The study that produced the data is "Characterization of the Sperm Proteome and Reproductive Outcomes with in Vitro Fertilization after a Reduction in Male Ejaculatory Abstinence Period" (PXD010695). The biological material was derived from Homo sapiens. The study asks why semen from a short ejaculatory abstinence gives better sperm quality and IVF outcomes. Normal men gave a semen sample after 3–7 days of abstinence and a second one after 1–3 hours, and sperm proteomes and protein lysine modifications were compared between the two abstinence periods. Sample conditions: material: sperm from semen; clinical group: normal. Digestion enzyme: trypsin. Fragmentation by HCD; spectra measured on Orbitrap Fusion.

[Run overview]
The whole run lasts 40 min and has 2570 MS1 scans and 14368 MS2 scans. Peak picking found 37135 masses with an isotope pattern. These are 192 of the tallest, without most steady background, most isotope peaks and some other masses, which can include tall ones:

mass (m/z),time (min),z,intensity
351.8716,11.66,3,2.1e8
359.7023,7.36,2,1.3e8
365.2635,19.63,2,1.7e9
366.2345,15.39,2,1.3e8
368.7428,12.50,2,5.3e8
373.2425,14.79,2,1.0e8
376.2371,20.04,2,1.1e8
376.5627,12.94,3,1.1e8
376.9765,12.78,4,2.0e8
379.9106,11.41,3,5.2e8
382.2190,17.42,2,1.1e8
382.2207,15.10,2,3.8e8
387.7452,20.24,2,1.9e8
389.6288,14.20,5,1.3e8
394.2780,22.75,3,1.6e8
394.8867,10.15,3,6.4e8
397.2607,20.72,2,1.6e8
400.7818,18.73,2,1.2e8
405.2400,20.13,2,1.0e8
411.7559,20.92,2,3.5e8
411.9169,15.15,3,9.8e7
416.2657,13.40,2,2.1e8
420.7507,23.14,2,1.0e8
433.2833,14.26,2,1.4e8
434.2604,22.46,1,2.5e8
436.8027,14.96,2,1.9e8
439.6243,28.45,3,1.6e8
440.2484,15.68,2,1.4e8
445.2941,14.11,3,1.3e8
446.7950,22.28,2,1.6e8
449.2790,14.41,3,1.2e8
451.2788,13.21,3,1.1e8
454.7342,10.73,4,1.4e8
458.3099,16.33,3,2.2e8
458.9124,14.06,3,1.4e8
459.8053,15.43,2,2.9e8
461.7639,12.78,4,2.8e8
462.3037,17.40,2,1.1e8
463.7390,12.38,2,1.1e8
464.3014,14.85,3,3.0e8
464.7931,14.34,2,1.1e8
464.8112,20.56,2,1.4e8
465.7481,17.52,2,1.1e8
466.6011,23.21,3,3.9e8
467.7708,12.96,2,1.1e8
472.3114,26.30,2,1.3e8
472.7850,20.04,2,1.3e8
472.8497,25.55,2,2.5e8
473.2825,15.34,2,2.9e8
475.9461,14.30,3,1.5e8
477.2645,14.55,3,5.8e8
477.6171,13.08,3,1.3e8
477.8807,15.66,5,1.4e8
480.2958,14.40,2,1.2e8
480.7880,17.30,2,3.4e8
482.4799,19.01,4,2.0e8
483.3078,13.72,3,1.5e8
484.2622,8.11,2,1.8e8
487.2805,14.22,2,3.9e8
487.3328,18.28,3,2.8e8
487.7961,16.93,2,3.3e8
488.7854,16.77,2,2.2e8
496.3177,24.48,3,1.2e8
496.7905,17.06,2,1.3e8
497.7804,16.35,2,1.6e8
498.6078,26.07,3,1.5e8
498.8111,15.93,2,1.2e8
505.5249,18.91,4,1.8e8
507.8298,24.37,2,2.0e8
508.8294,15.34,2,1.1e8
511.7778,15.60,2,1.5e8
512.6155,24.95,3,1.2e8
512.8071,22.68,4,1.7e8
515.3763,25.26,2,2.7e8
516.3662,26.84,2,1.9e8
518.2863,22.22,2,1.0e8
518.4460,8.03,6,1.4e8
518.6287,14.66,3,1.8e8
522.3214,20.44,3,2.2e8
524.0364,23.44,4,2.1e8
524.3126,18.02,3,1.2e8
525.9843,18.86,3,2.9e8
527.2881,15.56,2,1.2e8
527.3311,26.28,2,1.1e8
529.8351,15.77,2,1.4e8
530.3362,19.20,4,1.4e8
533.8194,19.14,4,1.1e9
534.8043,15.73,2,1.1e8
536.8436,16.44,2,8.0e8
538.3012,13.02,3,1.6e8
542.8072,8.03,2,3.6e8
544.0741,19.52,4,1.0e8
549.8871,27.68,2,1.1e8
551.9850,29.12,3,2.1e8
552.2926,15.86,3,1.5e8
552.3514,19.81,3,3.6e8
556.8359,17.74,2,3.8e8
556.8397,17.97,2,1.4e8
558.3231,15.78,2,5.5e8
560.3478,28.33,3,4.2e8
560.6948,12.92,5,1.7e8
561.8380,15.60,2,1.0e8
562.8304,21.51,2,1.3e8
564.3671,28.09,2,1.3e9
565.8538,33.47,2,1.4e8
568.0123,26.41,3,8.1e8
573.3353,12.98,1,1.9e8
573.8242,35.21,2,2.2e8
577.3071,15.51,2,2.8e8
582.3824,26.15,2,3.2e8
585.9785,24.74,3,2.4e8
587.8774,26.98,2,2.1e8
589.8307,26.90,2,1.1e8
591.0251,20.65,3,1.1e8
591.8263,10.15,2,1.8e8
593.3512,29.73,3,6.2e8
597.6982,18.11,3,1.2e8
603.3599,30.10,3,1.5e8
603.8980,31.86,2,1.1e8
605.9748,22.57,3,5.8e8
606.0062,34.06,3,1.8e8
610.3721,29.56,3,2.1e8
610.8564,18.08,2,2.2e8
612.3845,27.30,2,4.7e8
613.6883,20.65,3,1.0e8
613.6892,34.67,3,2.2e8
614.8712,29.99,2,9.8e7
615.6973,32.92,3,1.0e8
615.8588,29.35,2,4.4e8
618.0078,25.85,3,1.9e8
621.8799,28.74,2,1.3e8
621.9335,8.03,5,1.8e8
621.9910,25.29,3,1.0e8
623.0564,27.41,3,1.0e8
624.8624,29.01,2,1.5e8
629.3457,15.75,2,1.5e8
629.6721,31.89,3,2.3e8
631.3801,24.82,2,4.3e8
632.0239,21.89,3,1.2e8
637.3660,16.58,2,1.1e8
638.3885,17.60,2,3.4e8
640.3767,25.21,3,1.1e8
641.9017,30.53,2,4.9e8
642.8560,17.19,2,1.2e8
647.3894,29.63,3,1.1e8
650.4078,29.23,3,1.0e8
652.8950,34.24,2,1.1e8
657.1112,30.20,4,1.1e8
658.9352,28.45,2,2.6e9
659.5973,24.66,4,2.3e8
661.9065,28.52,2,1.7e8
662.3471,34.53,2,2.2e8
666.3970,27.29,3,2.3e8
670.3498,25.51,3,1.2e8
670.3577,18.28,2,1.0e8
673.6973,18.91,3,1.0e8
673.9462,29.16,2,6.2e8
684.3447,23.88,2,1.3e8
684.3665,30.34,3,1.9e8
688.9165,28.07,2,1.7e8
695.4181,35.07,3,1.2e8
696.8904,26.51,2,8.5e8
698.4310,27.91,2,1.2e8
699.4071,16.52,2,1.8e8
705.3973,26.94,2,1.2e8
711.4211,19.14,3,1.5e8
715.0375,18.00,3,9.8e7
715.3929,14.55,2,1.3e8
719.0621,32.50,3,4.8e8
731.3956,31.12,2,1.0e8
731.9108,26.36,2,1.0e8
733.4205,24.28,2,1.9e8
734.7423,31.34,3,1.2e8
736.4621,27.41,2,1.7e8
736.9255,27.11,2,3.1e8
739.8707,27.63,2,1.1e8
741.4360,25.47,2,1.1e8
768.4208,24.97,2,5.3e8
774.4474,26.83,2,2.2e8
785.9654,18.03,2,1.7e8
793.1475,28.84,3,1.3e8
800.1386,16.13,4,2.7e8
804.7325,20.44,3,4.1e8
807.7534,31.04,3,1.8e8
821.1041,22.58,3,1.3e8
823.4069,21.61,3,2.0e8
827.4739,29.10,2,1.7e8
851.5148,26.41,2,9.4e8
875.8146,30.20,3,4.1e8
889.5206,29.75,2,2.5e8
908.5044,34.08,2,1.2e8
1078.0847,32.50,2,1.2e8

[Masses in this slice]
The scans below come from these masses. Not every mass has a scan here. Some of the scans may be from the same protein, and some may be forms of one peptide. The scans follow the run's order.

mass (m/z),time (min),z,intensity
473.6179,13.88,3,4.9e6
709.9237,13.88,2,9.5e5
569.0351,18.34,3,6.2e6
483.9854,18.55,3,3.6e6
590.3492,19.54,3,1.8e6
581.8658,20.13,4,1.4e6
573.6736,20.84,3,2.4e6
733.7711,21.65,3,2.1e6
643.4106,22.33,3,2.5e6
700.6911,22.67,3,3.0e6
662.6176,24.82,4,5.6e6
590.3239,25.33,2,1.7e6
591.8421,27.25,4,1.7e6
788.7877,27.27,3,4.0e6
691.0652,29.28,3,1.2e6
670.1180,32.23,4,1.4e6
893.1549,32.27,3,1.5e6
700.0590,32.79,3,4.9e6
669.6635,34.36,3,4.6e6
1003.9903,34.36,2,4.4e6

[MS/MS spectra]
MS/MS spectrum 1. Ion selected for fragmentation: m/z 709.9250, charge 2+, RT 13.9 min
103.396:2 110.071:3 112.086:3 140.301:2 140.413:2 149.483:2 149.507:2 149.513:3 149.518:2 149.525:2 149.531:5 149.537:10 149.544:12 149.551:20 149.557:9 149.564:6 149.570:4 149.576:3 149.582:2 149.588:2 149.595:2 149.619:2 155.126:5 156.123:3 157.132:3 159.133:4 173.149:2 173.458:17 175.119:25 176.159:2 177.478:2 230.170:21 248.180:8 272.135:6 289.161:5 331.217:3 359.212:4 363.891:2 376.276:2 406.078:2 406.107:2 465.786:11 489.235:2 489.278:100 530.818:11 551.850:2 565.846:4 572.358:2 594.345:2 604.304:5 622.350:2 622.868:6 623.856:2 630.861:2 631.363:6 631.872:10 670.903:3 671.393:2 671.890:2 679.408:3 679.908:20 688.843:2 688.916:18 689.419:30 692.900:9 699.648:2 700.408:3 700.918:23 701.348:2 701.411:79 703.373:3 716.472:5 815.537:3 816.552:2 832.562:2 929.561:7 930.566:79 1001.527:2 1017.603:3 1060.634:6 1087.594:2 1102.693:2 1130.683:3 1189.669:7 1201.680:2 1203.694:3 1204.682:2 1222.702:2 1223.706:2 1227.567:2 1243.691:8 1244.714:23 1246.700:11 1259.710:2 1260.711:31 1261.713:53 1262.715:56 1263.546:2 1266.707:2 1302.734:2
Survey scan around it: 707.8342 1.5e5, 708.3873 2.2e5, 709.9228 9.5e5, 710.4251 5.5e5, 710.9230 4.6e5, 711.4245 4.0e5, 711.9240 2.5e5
Ions assigned:
489.278	y4
930.566	b4
701.411	precursor-NH3^2+
175.119	y1
700.918	precursor-H2O^2+
1244.714	b7
230.170	tag ion
530.818	y7^2+
465.786	b4^2+
1060.634	y7
622.868	b7^2+
272.135	y2-NH3
604.304	y5
716.472	b2
289.161	y2
359.212	b1
565.846	b6^2+
815.537	b3
1130.683	b6
112.086	immonium R-NH3
1017.603	b5
331.217	a1
703.373	y6
1102.693	a6
572.358	int(K[TMT6plex]VD)
Plausible peptides:
- [TMT6plex]-EK[TMT6plex]VDSLNR	0.99

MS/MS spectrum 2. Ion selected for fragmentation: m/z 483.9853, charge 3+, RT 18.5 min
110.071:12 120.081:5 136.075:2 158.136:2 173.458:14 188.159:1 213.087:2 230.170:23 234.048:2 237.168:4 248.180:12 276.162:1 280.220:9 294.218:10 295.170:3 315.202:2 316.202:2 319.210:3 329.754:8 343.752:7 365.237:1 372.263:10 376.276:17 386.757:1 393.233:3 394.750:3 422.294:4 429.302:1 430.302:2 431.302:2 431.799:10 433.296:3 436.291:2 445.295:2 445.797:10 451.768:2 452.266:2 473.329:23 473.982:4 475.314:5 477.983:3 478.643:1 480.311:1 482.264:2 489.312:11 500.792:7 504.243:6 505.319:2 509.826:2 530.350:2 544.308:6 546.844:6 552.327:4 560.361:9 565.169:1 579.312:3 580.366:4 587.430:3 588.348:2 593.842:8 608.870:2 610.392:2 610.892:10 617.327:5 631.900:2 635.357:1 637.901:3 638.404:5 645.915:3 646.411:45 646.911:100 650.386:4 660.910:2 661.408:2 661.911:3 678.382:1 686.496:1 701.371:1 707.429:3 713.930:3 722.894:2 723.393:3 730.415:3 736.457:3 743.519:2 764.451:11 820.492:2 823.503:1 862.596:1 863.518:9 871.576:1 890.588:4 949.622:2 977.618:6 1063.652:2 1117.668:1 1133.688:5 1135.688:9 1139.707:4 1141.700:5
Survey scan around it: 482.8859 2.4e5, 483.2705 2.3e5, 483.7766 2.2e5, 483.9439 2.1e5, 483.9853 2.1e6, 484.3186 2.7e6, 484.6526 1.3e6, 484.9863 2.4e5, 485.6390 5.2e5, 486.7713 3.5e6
Ions assigned:
473.329	y2
230.170	tag ion
376.276	y1
489.312	b5^2+
764.451	y5
372.263	b3^2+
294.218	b1^2+
445.797	b4^2+
560.361	y3
863.518	y6
343.752	b2^2+
977.618	b5
120.081	immonium F
237.168	y2^2+
890.588	b4
587.430	b1
477.983	precursor-H2O^3+
707.429	y4
949.622	a5
743.519	b3
480.311	b5-H2O^2+
862.596	a4
686.496	b2
Plausible peptides:
- [TMT6plex]-K[TMT6plex]VGFSPK[TMT6plex]	0.99

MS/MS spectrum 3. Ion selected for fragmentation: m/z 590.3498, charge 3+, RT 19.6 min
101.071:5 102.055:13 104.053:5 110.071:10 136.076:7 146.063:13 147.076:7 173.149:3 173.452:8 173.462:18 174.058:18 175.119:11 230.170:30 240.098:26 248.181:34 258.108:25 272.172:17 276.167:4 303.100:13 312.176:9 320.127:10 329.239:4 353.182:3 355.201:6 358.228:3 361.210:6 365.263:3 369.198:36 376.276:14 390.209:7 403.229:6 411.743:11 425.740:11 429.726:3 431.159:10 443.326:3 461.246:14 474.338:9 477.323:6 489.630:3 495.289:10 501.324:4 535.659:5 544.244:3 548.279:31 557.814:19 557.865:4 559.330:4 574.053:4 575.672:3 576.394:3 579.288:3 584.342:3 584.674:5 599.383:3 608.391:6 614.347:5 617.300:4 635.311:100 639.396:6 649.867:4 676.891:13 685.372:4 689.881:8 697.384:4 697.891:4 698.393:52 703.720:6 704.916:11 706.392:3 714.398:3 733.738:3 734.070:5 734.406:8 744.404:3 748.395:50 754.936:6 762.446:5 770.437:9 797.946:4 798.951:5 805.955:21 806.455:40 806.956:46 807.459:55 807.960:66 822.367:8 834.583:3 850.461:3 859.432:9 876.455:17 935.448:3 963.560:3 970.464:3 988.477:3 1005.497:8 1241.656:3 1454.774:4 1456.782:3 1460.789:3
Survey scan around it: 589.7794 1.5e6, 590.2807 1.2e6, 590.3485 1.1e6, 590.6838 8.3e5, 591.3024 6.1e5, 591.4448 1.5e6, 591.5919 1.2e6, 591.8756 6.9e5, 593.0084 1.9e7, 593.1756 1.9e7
Ions assigned:
230.170	tag ion
376.276	y1
102.055	immonium E
704.916	y8^2+
474.338	y4^2+
822.367	b5
639.396	y7^2+
361.210	b1
104.053	immonium M
584.674	precursor-NH3^3+
697.891	b8^2+ iso1
697.384	b8^2+
579.288	b3
584.342	precursor-H2O^3+
935.448	b6
834.583	y3
Plausible peptides:
- [TMT6plex]-MMSNEITK[TMT6plex]K[TMT6plex]	0.85

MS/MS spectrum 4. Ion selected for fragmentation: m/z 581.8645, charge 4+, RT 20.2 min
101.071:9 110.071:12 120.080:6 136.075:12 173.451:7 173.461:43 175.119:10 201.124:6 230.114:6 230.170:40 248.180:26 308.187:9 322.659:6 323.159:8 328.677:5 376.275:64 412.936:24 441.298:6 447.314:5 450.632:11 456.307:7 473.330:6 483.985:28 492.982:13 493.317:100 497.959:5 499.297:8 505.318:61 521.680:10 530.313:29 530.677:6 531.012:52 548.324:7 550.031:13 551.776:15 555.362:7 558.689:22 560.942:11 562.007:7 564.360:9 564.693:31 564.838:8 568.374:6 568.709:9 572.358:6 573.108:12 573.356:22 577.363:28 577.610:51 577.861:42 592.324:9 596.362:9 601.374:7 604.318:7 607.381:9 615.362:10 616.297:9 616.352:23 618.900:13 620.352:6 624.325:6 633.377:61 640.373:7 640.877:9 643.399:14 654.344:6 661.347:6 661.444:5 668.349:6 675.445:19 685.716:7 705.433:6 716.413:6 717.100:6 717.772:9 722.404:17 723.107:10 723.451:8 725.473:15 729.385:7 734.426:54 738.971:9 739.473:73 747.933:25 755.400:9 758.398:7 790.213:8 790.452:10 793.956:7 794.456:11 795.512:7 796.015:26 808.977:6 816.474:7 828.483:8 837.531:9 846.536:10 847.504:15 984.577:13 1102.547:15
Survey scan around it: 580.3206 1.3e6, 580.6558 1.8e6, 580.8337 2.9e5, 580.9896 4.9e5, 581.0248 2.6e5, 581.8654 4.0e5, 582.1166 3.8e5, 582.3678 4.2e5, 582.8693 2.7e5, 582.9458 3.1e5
Ions assigned:
493.317	b6^3+
739.473	b6^2+
376.275	y1
633.377	y3
505.318	y2
734.426	y4
531.012	b7^3+
577.610	precursor-NH3^4+
577.861	precursor-NH3^4+ iso1
230.170	tag ion
564.693	b8^3+
577.363	precursor-H2O^4+
796.015	b7^2+
412.936	b4^3+
616.352	y3-NH3
675.445	b5^2+
847.504	y5
618.900	b4^2+
136.075	immonium Y
450.632	b5^3+
846.536	b8^2+
615.362	y3-H2O
607.381	b9^3+
837.531	b8-H2O^2+
308.187	y3-H2O^2+
101.071	immonium Q
716.413	y4-H2O
230.114	int(TQ)
Plausible peptides:
- [TMT6plex]-K[TMT6plex]K[TMT6plex]YELQLTQEK[TMT6plex]	0.99

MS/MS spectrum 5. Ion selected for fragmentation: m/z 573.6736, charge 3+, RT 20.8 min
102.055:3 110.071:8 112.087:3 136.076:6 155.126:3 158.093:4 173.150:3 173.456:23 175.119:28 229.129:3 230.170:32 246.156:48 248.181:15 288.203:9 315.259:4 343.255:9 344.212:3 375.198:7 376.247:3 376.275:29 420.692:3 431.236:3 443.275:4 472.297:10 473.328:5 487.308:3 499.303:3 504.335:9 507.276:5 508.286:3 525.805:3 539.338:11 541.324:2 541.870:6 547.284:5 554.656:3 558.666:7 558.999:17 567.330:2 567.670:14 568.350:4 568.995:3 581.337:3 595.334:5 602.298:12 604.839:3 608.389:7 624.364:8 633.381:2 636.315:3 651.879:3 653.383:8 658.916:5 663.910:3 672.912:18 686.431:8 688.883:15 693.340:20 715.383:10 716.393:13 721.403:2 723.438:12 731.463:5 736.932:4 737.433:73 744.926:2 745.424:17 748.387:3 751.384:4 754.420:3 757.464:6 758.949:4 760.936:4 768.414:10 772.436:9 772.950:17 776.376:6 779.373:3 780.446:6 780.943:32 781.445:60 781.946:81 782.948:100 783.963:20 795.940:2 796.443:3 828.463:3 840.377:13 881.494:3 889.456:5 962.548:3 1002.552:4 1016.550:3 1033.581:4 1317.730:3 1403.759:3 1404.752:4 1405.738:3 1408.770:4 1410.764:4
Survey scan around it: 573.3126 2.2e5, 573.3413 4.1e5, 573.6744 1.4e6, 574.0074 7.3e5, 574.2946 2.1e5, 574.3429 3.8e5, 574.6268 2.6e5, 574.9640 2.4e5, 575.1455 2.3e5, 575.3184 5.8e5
Ions assigned:
737.433	b9^2+
246.156	y2
230.170	tag ion
175.119	y1
672.912	b8^2+
772.950	b10^2+
688.883	y10^2+
567.670	precursor-H2O^3+
472.297	b2
343.255	b1
624.364	y9^2+
686.431	b4
375.198	y3
608.389	b7^2+
757.464	b5
1033.581	y7
158.093	y1-NH3
315.259	a1
962.548	y6
663.910	b8-H2O^2+
229.129	y2-NH3
102.055	immonium E
112.087	immonium R-NH3
1016.550	y7-NH3
508.286	y7-H2O^2+
Plausible peptides:
- [TMT6plex]-LETLATK[TMT6plex]EEAR	0.99

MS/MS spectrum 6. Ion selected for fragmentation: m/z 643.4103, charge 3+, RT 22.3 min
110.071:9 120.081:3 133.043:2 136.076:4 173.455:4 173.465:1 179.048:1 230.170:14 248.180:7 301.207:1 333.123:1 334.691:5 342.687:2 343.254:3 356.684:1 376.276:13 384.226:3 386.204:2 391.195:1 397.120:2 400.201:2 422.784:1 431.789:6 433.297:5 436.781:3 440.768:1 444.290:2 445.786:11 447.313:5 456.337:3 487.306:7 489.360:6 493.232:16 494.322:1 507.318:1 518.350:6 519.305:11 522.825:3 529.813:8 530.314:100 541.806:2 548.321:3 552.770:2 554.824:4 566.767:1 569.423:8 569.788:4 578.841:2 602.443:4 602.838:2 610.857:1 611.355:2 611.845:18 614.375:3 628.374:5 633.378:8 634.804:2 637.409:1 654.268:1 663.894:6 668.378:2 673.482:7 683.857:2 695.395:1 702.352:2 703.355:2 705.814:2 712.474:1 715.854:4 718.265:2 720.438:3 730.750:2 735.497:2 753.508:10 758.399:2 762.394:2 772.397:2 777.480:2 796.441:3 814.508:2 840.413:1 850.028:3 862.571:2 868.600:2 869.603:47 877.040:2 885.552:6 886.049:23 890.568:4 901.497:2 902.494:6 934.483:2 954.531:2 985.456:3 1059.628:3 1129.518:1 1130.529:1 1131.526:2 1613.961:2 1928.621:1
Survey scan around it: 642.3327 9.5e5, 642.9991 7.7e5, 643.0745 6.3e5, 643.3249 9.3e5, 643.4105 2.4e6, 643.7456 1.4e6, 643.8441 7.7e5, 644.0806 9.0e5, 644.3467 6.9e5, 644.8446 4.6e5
Ions assigned:
530.314	b3
869.603	y6
230.170	tag ion
376.276	y1
673.482	y4
489.360	y2
663.894	b9^2+
628.374	b8^2+
602.443	y3
1059.628	b6
720.438	b10^2+
444.290	b4^2+
578.841	b7^2+
814.508	y11^2+
301.207	b1
637.409	precursor-H2O^3+
Plausible peptides:
- [TMT6plex]-ATQK[TMT6plex]GDPVAILK[TMT6plex]	0.99

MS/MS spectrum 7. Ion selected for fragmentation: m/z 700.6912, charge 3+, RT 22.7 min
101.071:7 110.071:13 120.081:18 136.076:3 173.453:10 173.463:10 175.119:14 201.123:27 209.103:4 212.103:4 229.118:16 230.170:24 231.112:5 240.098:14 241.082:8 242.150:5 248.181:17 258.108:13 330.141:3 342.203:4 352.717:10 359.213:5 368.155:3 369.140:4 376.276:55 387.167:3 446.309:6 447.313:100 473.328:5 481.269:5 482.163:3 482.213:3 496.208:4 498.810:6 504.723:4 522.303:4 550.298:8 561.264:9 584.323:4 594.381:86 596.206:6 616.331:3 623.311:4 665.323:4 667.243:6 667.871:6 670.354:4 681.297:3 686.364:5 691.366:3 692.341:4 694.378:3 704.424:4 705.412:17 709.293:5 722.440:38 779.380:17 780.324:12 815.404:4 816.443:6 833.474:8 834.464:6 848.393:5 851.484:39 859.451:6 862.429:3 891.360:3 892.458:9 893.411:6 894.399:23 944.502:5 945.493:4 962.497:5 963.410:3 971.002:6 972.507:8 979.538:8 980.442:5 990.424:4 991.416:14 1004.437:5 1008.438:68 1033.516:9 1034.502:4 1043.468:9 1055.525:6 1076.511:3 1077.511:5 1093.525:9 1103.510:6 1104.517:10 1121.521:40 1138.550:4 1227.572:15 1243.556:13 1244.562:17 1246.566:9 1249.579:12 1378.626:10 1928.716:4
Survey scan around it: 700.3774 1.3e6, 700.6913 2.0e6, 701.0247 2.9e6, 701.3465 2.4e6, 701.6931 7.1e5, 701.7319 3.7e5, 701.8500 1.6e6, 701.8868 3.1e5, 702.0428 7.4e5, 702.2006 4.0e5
Ions assigned:
447.313	y2
594.381	y3
1008.438	b9
376.276	y1
1121.521	b10
851.484	y5
722.440	y4
201.123	a2
230.170	tag ion
894.399	b8
120.081	immonium F
705.412	y4-NH3
229.118	b2
991.416	b9-NH3
240.098	int(QE-H2O)
110.071	immonium H
258.108	int(QE)
1249.579	b11
1378.626	b12
561.264	b10^2+
1093.525	a10
550.298	b5
979.538	y6
833.474	y5-H2O
101.071	immonium Q
1103.510	b10-H2O
980.442	a9
242.150	int(LQ)
481.269	y6-H2O^2+
522.303	a5
665.323	b6
209.103	int(AH)
990.424	b9-H2O
342.203	b3
704.424	y4-H2O
504.723	b9^2+
496.208	b9-NH3^2+
482.163	int(HDND)
681.297	b12-NH3^2+
Plausible peptides:
- DILAHDNDNLQEQFAK[TMT6plex]	0.99

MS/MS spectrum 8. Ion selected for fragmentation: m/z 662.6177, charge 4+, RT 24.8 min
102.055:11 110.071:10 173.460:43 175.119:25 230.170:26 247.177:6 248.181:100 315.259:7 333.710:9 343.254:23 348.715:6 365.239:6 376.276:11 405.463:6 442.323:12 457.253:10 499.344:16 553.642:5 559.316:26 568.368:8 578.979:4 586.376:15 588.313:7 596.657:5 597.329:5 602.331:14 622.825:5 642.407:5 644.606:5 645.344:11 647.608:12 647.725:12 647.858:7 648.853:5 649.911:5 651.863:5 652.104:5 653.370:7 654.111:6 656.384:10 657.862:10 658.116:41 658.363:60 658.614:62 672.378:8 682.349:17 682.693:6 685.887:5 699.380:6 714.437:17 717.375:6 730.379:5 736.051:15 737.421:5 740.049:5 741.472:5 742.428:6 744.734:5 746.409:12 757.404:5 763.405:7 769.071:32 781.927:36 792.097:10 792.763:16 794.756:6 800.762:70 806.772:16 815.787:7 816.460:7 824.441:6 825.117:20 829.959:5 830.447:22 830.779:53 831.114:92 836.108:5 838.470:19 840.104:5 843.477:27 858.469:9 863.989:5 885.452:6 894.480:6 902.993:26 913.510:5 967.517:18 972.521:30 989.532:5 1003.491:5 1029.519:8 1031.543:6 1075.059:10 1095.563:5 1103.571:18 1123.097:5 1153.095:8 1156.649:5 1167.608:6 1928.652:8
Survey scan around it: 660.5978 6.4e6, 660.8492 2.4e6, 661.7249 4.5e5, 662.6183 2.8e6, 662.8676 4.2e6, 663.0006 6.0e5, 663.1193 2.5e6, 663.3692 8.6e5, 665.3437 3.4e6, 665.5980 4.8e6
Ions assigned: no ion series assigned
Plausible peptides: no peptide assigned

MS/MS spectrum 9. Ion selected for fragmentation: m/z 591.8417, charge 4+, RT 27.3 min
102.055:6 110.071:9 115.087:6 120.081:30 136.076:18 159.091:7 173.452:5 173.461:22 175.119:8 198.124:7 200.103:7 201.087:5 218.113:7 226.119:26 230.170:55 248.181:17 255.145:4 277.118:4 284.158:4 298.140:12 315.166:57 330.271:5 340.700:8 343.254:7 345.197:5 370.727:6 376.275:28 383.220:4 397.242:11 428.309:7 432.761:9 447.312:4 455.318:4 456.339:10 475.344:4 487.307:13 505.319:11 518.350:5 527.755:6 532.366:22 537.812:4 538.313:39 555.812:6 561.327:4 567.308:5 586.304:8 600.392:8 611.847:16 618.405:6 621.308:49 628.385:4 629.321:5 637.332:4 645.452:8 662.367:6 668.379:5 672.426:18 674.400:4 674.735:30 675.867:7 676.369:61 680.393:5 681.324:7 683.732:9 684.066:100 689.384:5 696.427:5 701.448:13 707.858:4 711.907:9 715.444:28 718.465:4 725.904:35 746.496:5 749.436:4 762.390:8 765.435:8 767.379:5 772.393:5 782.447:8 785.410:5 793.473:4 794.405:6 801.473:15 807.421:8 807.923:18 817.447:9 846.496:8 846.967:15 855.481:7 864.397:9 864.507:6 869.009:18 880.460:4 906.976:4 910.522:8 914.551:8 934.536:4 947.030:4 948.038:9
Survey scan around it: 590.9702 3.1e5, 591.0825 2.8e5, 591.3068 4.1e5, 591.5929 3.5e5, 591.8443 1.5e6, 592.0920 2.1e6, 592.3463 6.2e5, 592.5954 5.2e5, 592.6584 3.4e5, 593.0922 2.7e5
Ions assigned:
684.066	b11^3+
676.369	b7^2+
315.166	y3
230.170	tag ion
621.308	b3
538.313	b5^2+
725.904	b8^2+
120.081	immonium F
672.426	y4
611.847	b6^2+
846.967	b10^2+
801.473	y5
298.140	y3-NH3
914.551	y6
600.392	int(IEK[TMT6plex])
782.447	b9^2+
218.113	y2
200.103	y2-H2O
102.055	immonium E
201.087	y2-NH3
Plausible peptides:
- [TMT6plex]-FEDPK[TMT6plex]FEVIEK[TMT6plex]PQA	0.99

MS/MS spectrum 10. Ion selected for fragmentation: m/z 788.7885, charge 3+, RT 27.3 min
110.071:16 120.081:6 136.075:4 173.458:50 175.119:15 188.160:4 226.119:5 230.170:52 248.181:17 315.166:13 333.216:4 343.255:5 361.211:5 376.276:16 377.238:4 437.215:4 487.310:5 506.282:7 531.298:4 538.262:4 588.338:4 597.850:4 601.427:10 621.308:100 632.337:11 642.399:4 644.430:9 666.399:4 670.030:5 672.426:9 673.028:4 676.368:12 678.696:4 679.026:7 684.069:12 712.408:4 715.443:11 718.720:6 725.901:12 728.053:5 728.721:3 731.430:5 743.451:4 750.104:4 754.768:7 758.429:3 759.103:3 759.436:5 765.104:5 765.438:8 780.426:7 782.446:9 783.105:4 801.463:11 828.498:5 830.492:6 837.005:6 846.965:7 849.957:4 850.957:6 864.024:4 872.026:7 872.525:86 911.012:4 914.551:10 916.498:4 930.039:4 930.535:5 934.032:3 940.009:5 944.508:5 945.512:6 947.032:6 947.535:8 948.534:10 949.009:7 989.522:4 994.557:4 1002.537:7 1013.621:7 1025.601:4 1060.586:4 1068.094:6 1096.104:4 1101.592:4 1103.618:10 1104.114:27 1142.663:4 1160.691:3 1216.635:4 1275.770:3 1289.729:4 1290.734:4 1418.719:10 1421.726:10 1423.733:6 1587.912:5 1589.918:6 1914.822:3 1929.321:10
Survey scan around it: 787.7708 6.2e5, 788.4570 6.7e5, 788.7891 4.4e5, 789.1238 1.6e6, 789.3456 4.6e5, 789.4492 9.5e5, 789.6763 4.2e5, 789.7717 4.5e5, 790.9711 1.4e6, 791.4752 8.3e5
Same neutral mass as scan 9, at another charge and at about the same time. Shared peaks include that scan's b7^2+, b8^2+, b9^2+, b10^2+, y3, y4, y5 and y6.
Ions assigned:
621.308	b3
872.525	y11^2+
230.170	tag ion
315.166	y3
725.901	b8^2+
676.368	b7^2+
801.463	y5
914.551	y6
672.426	y4
782.446	b9^2+
846.965	b10^2+
506.282	b2
1013.621	y7
120.081	immonium F
830.492	int(PK[TMT6plex]FEV)
930.535	y12^2+ iso1
731.430	int(PK[TMT6plex]FE)
1142.663	y8
930.039	y12^2+
783.105	precursor-NH3^3+
377.238	b1
1290.734	y9 iso1
1025.601	b11^2+
994.557	y13^2+
1289.729	y9
Plausible peptides:
- [TMT6plex]-FEDPK[TMT6plex]FEVIEK[TMT6plex]PQA	0.99

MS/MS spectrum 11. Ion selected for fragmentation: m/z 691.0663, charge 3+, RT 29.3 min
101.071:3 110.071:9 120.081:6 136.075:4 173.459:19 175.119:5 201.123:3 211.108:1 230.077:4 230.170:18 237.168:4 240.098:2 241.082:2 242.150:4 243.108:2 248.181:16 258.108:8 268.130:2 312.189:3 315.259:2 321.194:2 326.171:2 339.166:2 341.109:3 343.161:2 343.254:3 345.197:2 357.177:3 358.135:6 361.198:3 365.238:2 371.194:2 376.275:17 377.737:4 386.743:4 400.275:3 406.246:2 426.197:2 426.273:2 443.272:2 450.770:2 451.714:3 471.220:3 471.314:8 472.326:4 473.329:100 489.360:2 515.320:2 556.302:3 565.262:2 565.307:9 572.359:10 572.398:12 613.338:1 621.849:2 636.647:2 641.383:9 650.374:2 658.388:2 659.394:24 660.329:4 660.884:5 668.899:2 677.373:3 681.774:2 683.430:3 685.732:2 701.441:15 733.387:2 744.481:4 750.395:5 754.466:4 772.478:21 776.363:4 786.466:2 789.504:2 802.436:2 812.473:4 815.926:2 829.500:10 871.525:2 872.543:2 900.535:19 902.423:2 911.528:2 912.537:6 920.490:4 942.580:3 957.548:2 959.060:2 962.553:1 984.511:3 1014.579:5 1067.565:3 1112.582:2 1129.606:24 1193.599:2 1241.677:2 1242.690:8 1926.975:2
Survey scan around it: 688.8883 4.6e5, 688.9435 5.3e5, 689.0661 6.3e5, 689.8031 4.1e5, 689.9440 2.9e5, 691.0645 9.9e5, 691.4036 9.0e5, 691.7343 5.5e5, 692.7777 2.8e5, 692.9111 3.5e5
Ions assigned:
473.329	y2
659.394	b5
1129.606	b9
772.478	b6
900.535	b7
230.170	tag ion
376.275	y1
701.441	y4
572.398	y3
572.359	b4
829.500	y5
641.383	b5-H2O
1242.690	b10
471.314	b3
258.108	int(QE)
358.135	int(QND)
1014.579	b8
812.473	y5-NH3
237.168	y2^2+
754.466	b6-H2O
242.150	int(LQ)
230.077	int(ND)
744.481	a6
101.071	immonium Q
400.275	b2
357.177	int(DLQ)
201.123	int(SL)
942.580	y6
471.220	int(LQND)
683.430	y4-H2O
343.161	int(NDL)
1112.582	b9-NH3
240.098	int(QE-H2O)
371.194	int(LQE)
872.543	a7
243.108	int(QN)
406.246	y5-H2O^2+
326.171	int(EVP)
Plausible peptides:
- [TMT6plex]-GLATSLQNDLQEVPK[TMT6plex]	0.99

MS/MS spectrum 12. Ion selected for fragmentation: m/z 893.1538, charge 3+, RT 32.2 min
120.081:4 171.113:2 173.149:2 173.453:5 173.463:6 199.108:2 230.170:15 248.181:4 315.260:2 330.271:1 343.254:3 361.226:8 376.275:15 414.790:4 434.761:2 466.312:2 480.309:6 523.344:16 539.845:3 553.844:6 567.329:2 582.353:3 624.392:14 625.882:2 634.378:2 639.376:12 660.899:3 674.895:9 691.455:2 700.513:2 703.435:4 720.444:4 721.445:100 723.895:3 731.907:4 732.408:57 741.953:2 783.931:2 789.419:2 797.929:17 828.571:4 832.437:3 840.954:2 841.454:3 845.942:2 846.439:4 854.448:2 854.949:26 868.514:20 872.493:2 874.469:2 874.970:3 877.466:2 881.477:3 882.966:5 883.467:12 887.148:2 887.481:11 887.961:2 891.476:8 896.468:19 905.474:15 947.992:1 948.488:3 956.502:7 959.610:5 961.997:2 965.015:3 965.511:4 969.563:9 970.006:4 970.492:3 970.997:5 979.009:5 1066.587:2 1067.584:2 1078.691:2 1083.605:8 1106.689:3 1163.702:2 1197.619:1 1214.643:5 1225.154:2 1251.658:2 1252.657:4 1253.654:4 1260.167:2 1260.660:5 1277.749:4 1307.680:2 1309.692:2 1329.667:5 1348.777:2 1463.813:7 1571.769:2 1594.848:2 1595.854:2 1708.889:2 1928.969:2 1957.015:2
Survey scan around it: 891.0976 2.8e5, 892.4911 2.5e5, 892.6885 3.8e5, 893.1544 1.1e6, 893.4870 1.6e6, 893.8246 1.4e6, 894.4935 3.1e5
Ions assigned:
721.445	y4
732.408	b9^2+
854.949	b11^2+
868.514	y5
896.468	b12-H2O^2+
797.929	b10^2+
523.344	y2
376.275	y1
230.170	tag ion
905.474	b12^2+
624.392	y3
639.376	b7^2+
887.481	precursor-NH3^3+
969.563	y6
674.895	b8^2+
1083.605	y7
361.226	y4^2+
1463.813	b9
553.844	b5^2+
480.309	b4^2+
979.009	b13^2+
1214.643	y8
959.610	b4
970.997	b13-NH3^2+ iso1
1329.667	y9
828.571	b3
120.081	immonium F
1277.749	b7
846.439	b11-NH3^2+
414.790	b3^2+
703.435	y4-H2O
970.006	b13-H2O^2+
1106.689	b5
343.254	b1
723.895	b9-NH3^2+
970.492	b13-NH3^2+
582.353	b6^2+
1708.889	b11
1348.777	b8
700.513	b2
1595.854	b10 iso1
434.761	y5^2+
199.108	int(PT)
1163.702	b6
1594.848	b10
887.148	precursor-H2O^3+
789.419	b10-NH3^2+
1571.769	y12
315.260	a1
1078.691	a5
845.942	b11-H2O^2+
1067.584	y7-NH3 iso1
171.113	int(PT-CO)
1957.015	b13
1066.587	y7-NH3
1197.619	y8-NH3
Plausible peptides:
- [TMT6plex]-LK[TMT6plex]QMFGNADMNTFPTFK[TMT6plex]	0.99

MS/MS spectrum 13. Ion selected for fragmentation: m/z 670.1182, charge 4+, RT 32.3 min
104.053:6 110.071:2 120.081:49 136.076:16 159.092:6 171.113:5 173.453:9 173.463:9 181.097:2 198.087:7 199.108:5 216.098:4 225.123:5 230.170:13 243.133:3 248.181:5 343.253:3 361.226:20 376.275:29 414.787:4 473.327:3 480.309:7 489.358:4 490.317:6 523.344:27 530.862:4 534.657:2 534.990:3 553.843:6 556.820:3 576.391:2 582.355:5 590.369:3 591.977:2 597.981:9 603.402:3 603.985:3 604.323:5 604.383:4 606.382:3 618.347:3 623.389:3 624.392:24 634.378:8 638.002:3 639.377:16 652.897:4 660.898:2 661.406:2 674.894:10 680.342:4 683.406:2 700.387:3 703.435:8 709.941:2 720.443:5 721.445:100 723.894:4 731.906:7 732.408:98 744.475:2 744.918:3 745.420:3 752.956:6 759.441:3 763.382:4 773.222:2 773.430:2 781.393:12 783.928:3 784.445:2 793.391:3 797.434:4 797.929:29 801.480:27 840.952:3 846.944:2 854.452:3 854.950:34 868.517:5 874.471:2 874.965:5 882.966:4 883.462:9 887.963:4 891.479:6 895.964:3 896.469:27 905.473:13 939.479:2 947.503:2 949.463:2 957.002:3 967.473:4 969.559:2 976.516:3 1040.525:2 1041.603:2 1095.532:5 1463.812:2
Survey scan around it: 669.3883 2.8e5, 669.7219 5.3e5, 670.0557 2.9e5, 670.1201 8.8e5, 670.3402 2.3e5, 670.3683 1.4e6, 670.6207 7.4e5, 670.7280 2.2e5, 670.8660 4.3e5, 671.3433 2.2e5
The same neutral mass as scan 12, at another charge and at about the same time. Shared peaks include that scan's b12^2+, y1, y2, y3, y4, y4^2+, y5 and y6.
Ions assigned:
721.445	y4
732.408	b9^2+
120.081	immonium F
854.950	b11^2+
376.275	y1
797.929	b10^2+
896.469	b12-H2O^2+
523.344	y2
624.392	y3
361.226	y4^2+
639.377	b7^2+
230.170	tag ion
905.473	b12^2+
674.894	b8^2+
703.435	y4-H2O
480.309	b4^2+
198.087	int(NT-H2O)
553.843	b5^2+
104.053	immonium M
199.108	int(PT)
868.517	y5
582.355	b6^2+
171.113	int(PT-CO)
216.098	int(NT)
723.894	b9-NH3^2+
414.787	b3^2+
606.382	y3-H2O
343.253	b1
1463.812	b9
181.097	int(PT-H2O)
969.559	y6
Plausible peptides:
- [TMT6plex]-LK[TMT6plex]QMFGNADMNTFPTFK[TMT6plex]	0.99

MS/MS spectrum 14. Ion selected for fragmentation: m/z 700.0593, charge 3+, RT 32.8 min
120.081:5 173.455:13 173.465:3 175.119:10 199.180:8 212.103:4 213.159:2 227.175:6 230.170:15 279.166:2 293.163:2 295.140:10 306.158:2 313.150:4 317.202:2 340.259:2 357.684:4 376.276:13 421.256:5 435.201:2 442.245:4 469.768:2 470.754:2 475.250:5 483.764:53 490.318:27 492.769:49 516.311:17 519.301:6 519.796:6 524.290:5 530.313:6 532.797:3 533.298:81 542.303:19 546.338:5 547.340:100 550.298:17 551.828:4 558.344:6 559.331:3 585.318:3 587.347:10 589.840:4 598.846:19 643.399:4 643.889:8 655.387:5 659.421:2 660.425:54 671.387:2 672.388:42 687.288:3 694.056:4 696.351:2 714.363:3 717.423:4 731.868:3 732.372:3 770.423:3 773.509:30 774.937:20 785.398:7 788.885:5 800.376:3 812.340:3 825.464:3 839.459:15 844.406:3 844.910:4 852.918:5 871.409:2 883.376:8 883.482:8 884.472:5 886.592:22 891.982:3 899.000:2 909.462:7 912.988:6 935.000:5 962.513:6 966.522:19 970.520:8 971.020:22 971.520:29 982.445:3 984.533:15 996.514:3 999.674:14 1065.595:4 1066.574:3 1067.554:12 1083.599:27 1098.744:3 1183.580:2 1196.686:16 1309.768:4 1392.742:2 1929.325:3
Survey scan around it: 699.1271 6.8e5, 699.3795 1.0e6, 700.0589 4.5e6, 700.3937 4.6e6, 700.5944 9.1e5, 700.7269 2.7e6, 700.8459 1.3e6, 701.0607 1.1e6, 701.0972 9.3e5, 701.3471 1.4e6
Ions assigned:
774.937	b10^2+
550.298	y4
516.311	b5^2+
230.170	tag ion
839.459	b11^2+
1067.554	y9
175.119	y1
587.347	b7^2+
643.889	b8^2+
912.988	b12^2+
120.081	immonium F
421.256	y3
717.423	b9^2+
694.056	precursor-H2O^3+
551.828	b6^2+
770.423	y11^2+
559.331	b3
996.514	y8
317.202	b1
Plausible peptides:
- [TMT6plex]-SLEK[TMT6plex]DAALFDEFVR	0.90

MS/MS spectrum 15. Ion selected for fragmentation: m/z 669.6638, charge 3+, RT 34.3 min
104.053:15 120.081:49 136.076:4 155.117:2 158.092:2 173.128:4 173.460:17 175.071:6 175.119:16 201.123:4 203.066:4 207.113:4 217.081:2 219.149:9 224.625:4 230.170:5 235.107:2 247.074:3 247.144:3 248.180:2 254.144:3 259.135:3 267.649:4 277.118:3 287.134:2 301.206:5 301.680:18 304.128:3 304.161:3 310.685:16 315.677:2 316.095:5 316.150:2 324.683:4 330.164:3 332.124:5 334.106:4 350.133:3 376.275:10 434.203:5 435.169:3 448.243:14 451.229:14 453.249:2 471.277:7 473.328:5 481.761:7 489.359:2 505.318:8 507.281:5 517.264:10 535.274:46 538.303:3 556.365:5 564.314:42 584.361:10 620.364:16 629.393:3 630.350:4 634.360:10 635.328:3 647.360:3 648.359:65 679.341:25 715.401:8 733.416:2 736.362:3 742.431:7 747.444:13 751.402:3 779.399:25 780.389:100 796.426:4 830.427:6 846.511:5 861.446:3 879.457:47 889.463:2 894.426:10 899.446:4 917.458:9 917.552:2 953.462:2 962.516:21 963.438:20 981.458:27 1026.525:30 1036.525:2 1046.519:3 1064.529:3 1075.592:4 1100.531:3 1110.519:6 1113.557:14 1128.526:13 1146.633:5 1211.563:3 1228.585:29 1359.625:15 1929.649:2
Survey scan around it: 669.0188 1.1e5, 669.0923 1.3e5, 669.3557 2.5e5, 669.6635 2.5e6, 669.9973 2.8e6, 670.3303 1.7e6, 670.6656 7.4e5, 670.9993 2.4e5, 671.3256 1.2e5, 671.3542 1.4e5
Ions assigned:
780.389	y6
648.359	b4
120.081	immonium F
879.457	y7
535.274	b3
564.314	y4
1026.525	y8
1228.585	y10
981.458	b7
679.341	y5
779.399	b5
175.119	y1
620.364	a4
1359.625	y11
104.053	immonium M
1113.557	y9
451.229	y3
448.243	b2
1128.526	b8
517.264	b3-H2O
584.361	b4-CH4SO
894.426	b6
917.458	b7-CH4SO
219.149	int(FV-CO)
715.401	b5-CH4SO
471.277	b3-CH4SO
175.071	int(N[Deamidated]S-CO)
1110.519	b8-H2O
830.427	b6-CH4SO
434.203	y3-NH3
301.206	b1
230.170	tag ion
507.281	a3
332.124	int(N[Deamidated]SF-H2O)
316.095	int(MN[Deamidated]S-H2O)
630.350	b4-H2O
173.128	int(SI-CO)
203.066	int(N[Deamidated]S)
207.113	int(SF-CO)
334.106	int(MN[Deamidated]S)
201.123	int(SI)
1064.529	b8-CH4SO
247.074	int(MN[Deamidated])
330.164	int(TDI)
247.144	int(FV)
1211.563	y10-NH3
304.161	y2
277.118	int(FE)
350.133	int(N[Deamidated]SF)
1100.531	a8
751.402	a5
861.446	y7-H2O
217.081	int(TD)
953.462	a7
235.107	int(SF)
287.134	y2-NH3
316.150	int(VTD)
158.092	y1-NH3
Plausible peptides:
- [TMT6plex]-AM[Oxidation]SIMN[Deamidated]SFVTDIFER	0.99

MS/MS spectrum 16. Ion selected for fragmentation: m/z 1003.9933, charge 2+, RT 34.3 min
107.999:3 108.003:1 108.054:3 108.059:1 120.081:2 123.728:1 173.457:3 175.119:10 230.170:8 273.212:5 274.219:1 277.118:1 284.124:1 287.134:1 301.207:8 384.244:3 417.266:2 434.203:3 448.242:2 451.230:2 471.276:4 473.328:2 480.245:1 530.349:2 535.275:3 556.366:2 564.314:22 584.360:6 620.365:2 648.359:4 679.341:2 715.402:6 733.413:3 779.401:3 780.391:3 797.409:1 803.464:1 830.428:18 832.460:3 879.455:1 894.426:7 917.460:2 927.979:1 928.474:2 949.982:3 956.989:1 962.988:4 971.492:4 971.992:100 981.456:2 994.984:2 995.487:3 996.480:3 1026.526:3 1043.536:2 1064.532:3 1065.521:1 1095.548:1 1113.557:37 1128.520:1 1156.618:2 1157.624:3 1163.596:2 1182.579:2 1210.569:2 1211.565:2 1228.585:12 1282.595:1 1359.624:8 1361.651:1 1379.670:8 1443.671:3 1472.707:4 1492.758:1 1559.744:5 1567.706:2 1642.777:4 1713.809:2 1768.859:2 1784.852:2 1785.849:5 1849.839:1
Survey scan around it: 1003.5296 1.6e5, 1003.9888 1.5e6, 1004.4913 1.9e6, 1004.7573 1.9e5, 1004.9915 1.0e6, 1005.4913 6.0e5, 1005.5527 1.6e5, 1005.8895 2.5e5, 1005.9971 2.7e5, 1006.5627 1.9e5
The same neutral mass as scan 15, in a different charge state and at about the same time. Recurring here: scan 15's y4, y5, y6, y7, y8, y9, y10 and y11.
Ions assigned:
971.992	precursor-CH4SO^2+
1113.557	y9
564.314	y4
830.428	b6-CH4SO
1228.585	y10
175.119	y1
230.170	tag ion
1359.624	y11
1379.670	b11-CH4SO
301.207	b1
894.426	b6
584.360	b4-CH4SO
715.402	b5-CH4SO
273.212	a1
1559.744	y13
1472.707	y12
471.276	b3-CH4SO
1642.777	y14-CH4SO
648.359	b4
1443.671	b11
384.244	b2-CH4SO
779.401	b5
780.391	y6
1026.526	y8
1064.532	b8-CH4SO
995.487	precursor-NH3^2+
535.275	b3
434.203	y3-NH3
917.460	b7-CH4SO
981.456	b7
1211.565	y10-NH3
620.365	a4
1768.859	b14-CH4SO
451.230	y3
679.341	y5
994.984	precursor-H2O^2+
448.242	b2
1210.569	b9-NH3
1163.596	b9-CH4SO
120.081	immonium F
1128.520	b8
879.455	y7
1095.548	y9-H2O
287.134	y2-NH3
1492.758	b12-CH4SO
Plausible peptides:
- [TMT6plex]-AM[Oxidation]SIMN[Deamidated]SFVTDIFER	0.99

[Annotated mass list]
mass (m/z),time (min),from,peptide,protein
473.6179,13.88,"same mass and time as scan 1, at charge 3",[TMT6plex]-EK[TMT6plex]VDSLNR,TSGA10
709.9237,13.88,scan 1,[TMT6plex]-EK[TMT6plex]VDSLNR,TSGA10
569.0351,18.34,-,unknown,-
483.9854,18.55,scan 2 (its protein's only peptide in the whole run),[TMT6plex]-K[TMT6plex]VGFSPK[TMT6plex],GSPT2 (rests on one peptide)
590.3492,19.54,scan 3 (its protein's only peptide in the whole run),[TMT6plex]-MMSNEITK[TMT6plex]K[TMT6plex],DNAH12 (rests on one peptide)
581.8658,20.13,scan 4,[TMT6plex]-K[TMT6plex]K[TMT6plex]YELQLTQEK[TMT6plex],TSGA10
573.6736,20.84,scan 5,[TMT6plex]-LETLATK[TMT6plex]EEAR,CFAP100
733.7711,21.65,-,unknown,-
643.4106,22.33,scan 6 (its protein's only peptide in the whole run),[TMT6plex]-ATQK[TMT6plex]GDPVAILK[TMT6plex],RRBP1 (rests on one peptide)
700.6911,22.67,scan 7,DILAHDNDNLQEQFAK[TMT6plex],TSGA10
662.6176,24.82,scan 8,unknown,-
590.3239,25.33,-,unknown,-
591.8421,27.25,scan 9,[TMT6plex]-FEDPK[TMT6plex]FEVIEK[TMT6plex]PQA,ATP5PF
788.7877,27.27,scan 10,[TMT6plex]-FEDPK[TMT6plex]FEVIEK[TMT6plex]PQA,ATP5PF
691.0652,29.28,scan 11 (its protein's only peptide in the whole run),[TMT6plex]-GLATSLQNDLQEVPK[TMT6plex],SPART (rests on one peptide)
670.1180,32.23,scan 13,[TMT6plex]-LK[TMT6plex]QMFGNADMNTFPTFK[TMT6plex],ATP5PF
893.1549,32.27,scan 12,[TMT6plex]-LK[TMT6plex]QMFGNADMNTFPTFK[TMT6plex],ATP5PF
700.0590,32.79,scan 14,[TMT6plex]-SLEK[TMT6plex]DAALFDEFVR,CFAP100
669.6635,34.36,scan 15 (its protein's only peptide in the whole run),[TMT6plex]-AM[Oxidation]SIMN[Deamidated]SFVTDIFER,H2BC1 (rests on one peptide)
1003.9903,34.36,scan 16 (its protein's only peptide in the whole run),[TMT6plex]-AM[Oxidation]SIMN[Deamidated]SFVTDIFER,H2BC1 (rests on one peptide)

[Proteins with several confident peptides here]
- Scans 1, 4 and 7: 3 peptides of Testis-specific gene 10 protein (TSGA10, Q9BZW7). These scans cover residues 224-234, 348-363 and 457-464 of its 698 residues.
- Scans 5 and 14: 2 peptides of Cilia- and flagella-associated protein 100 (CFAP100, Q494V2). These scans cover residues 175-185 and 192-205 of its 611 residues.
- Scans 9, 10, 12 and 13: 2 peptides of ATP synthase peripheral stalk subunit F6, mitochondrial (ATP5PF, P18859). These scans cover residues 78-108 of its 108 residues.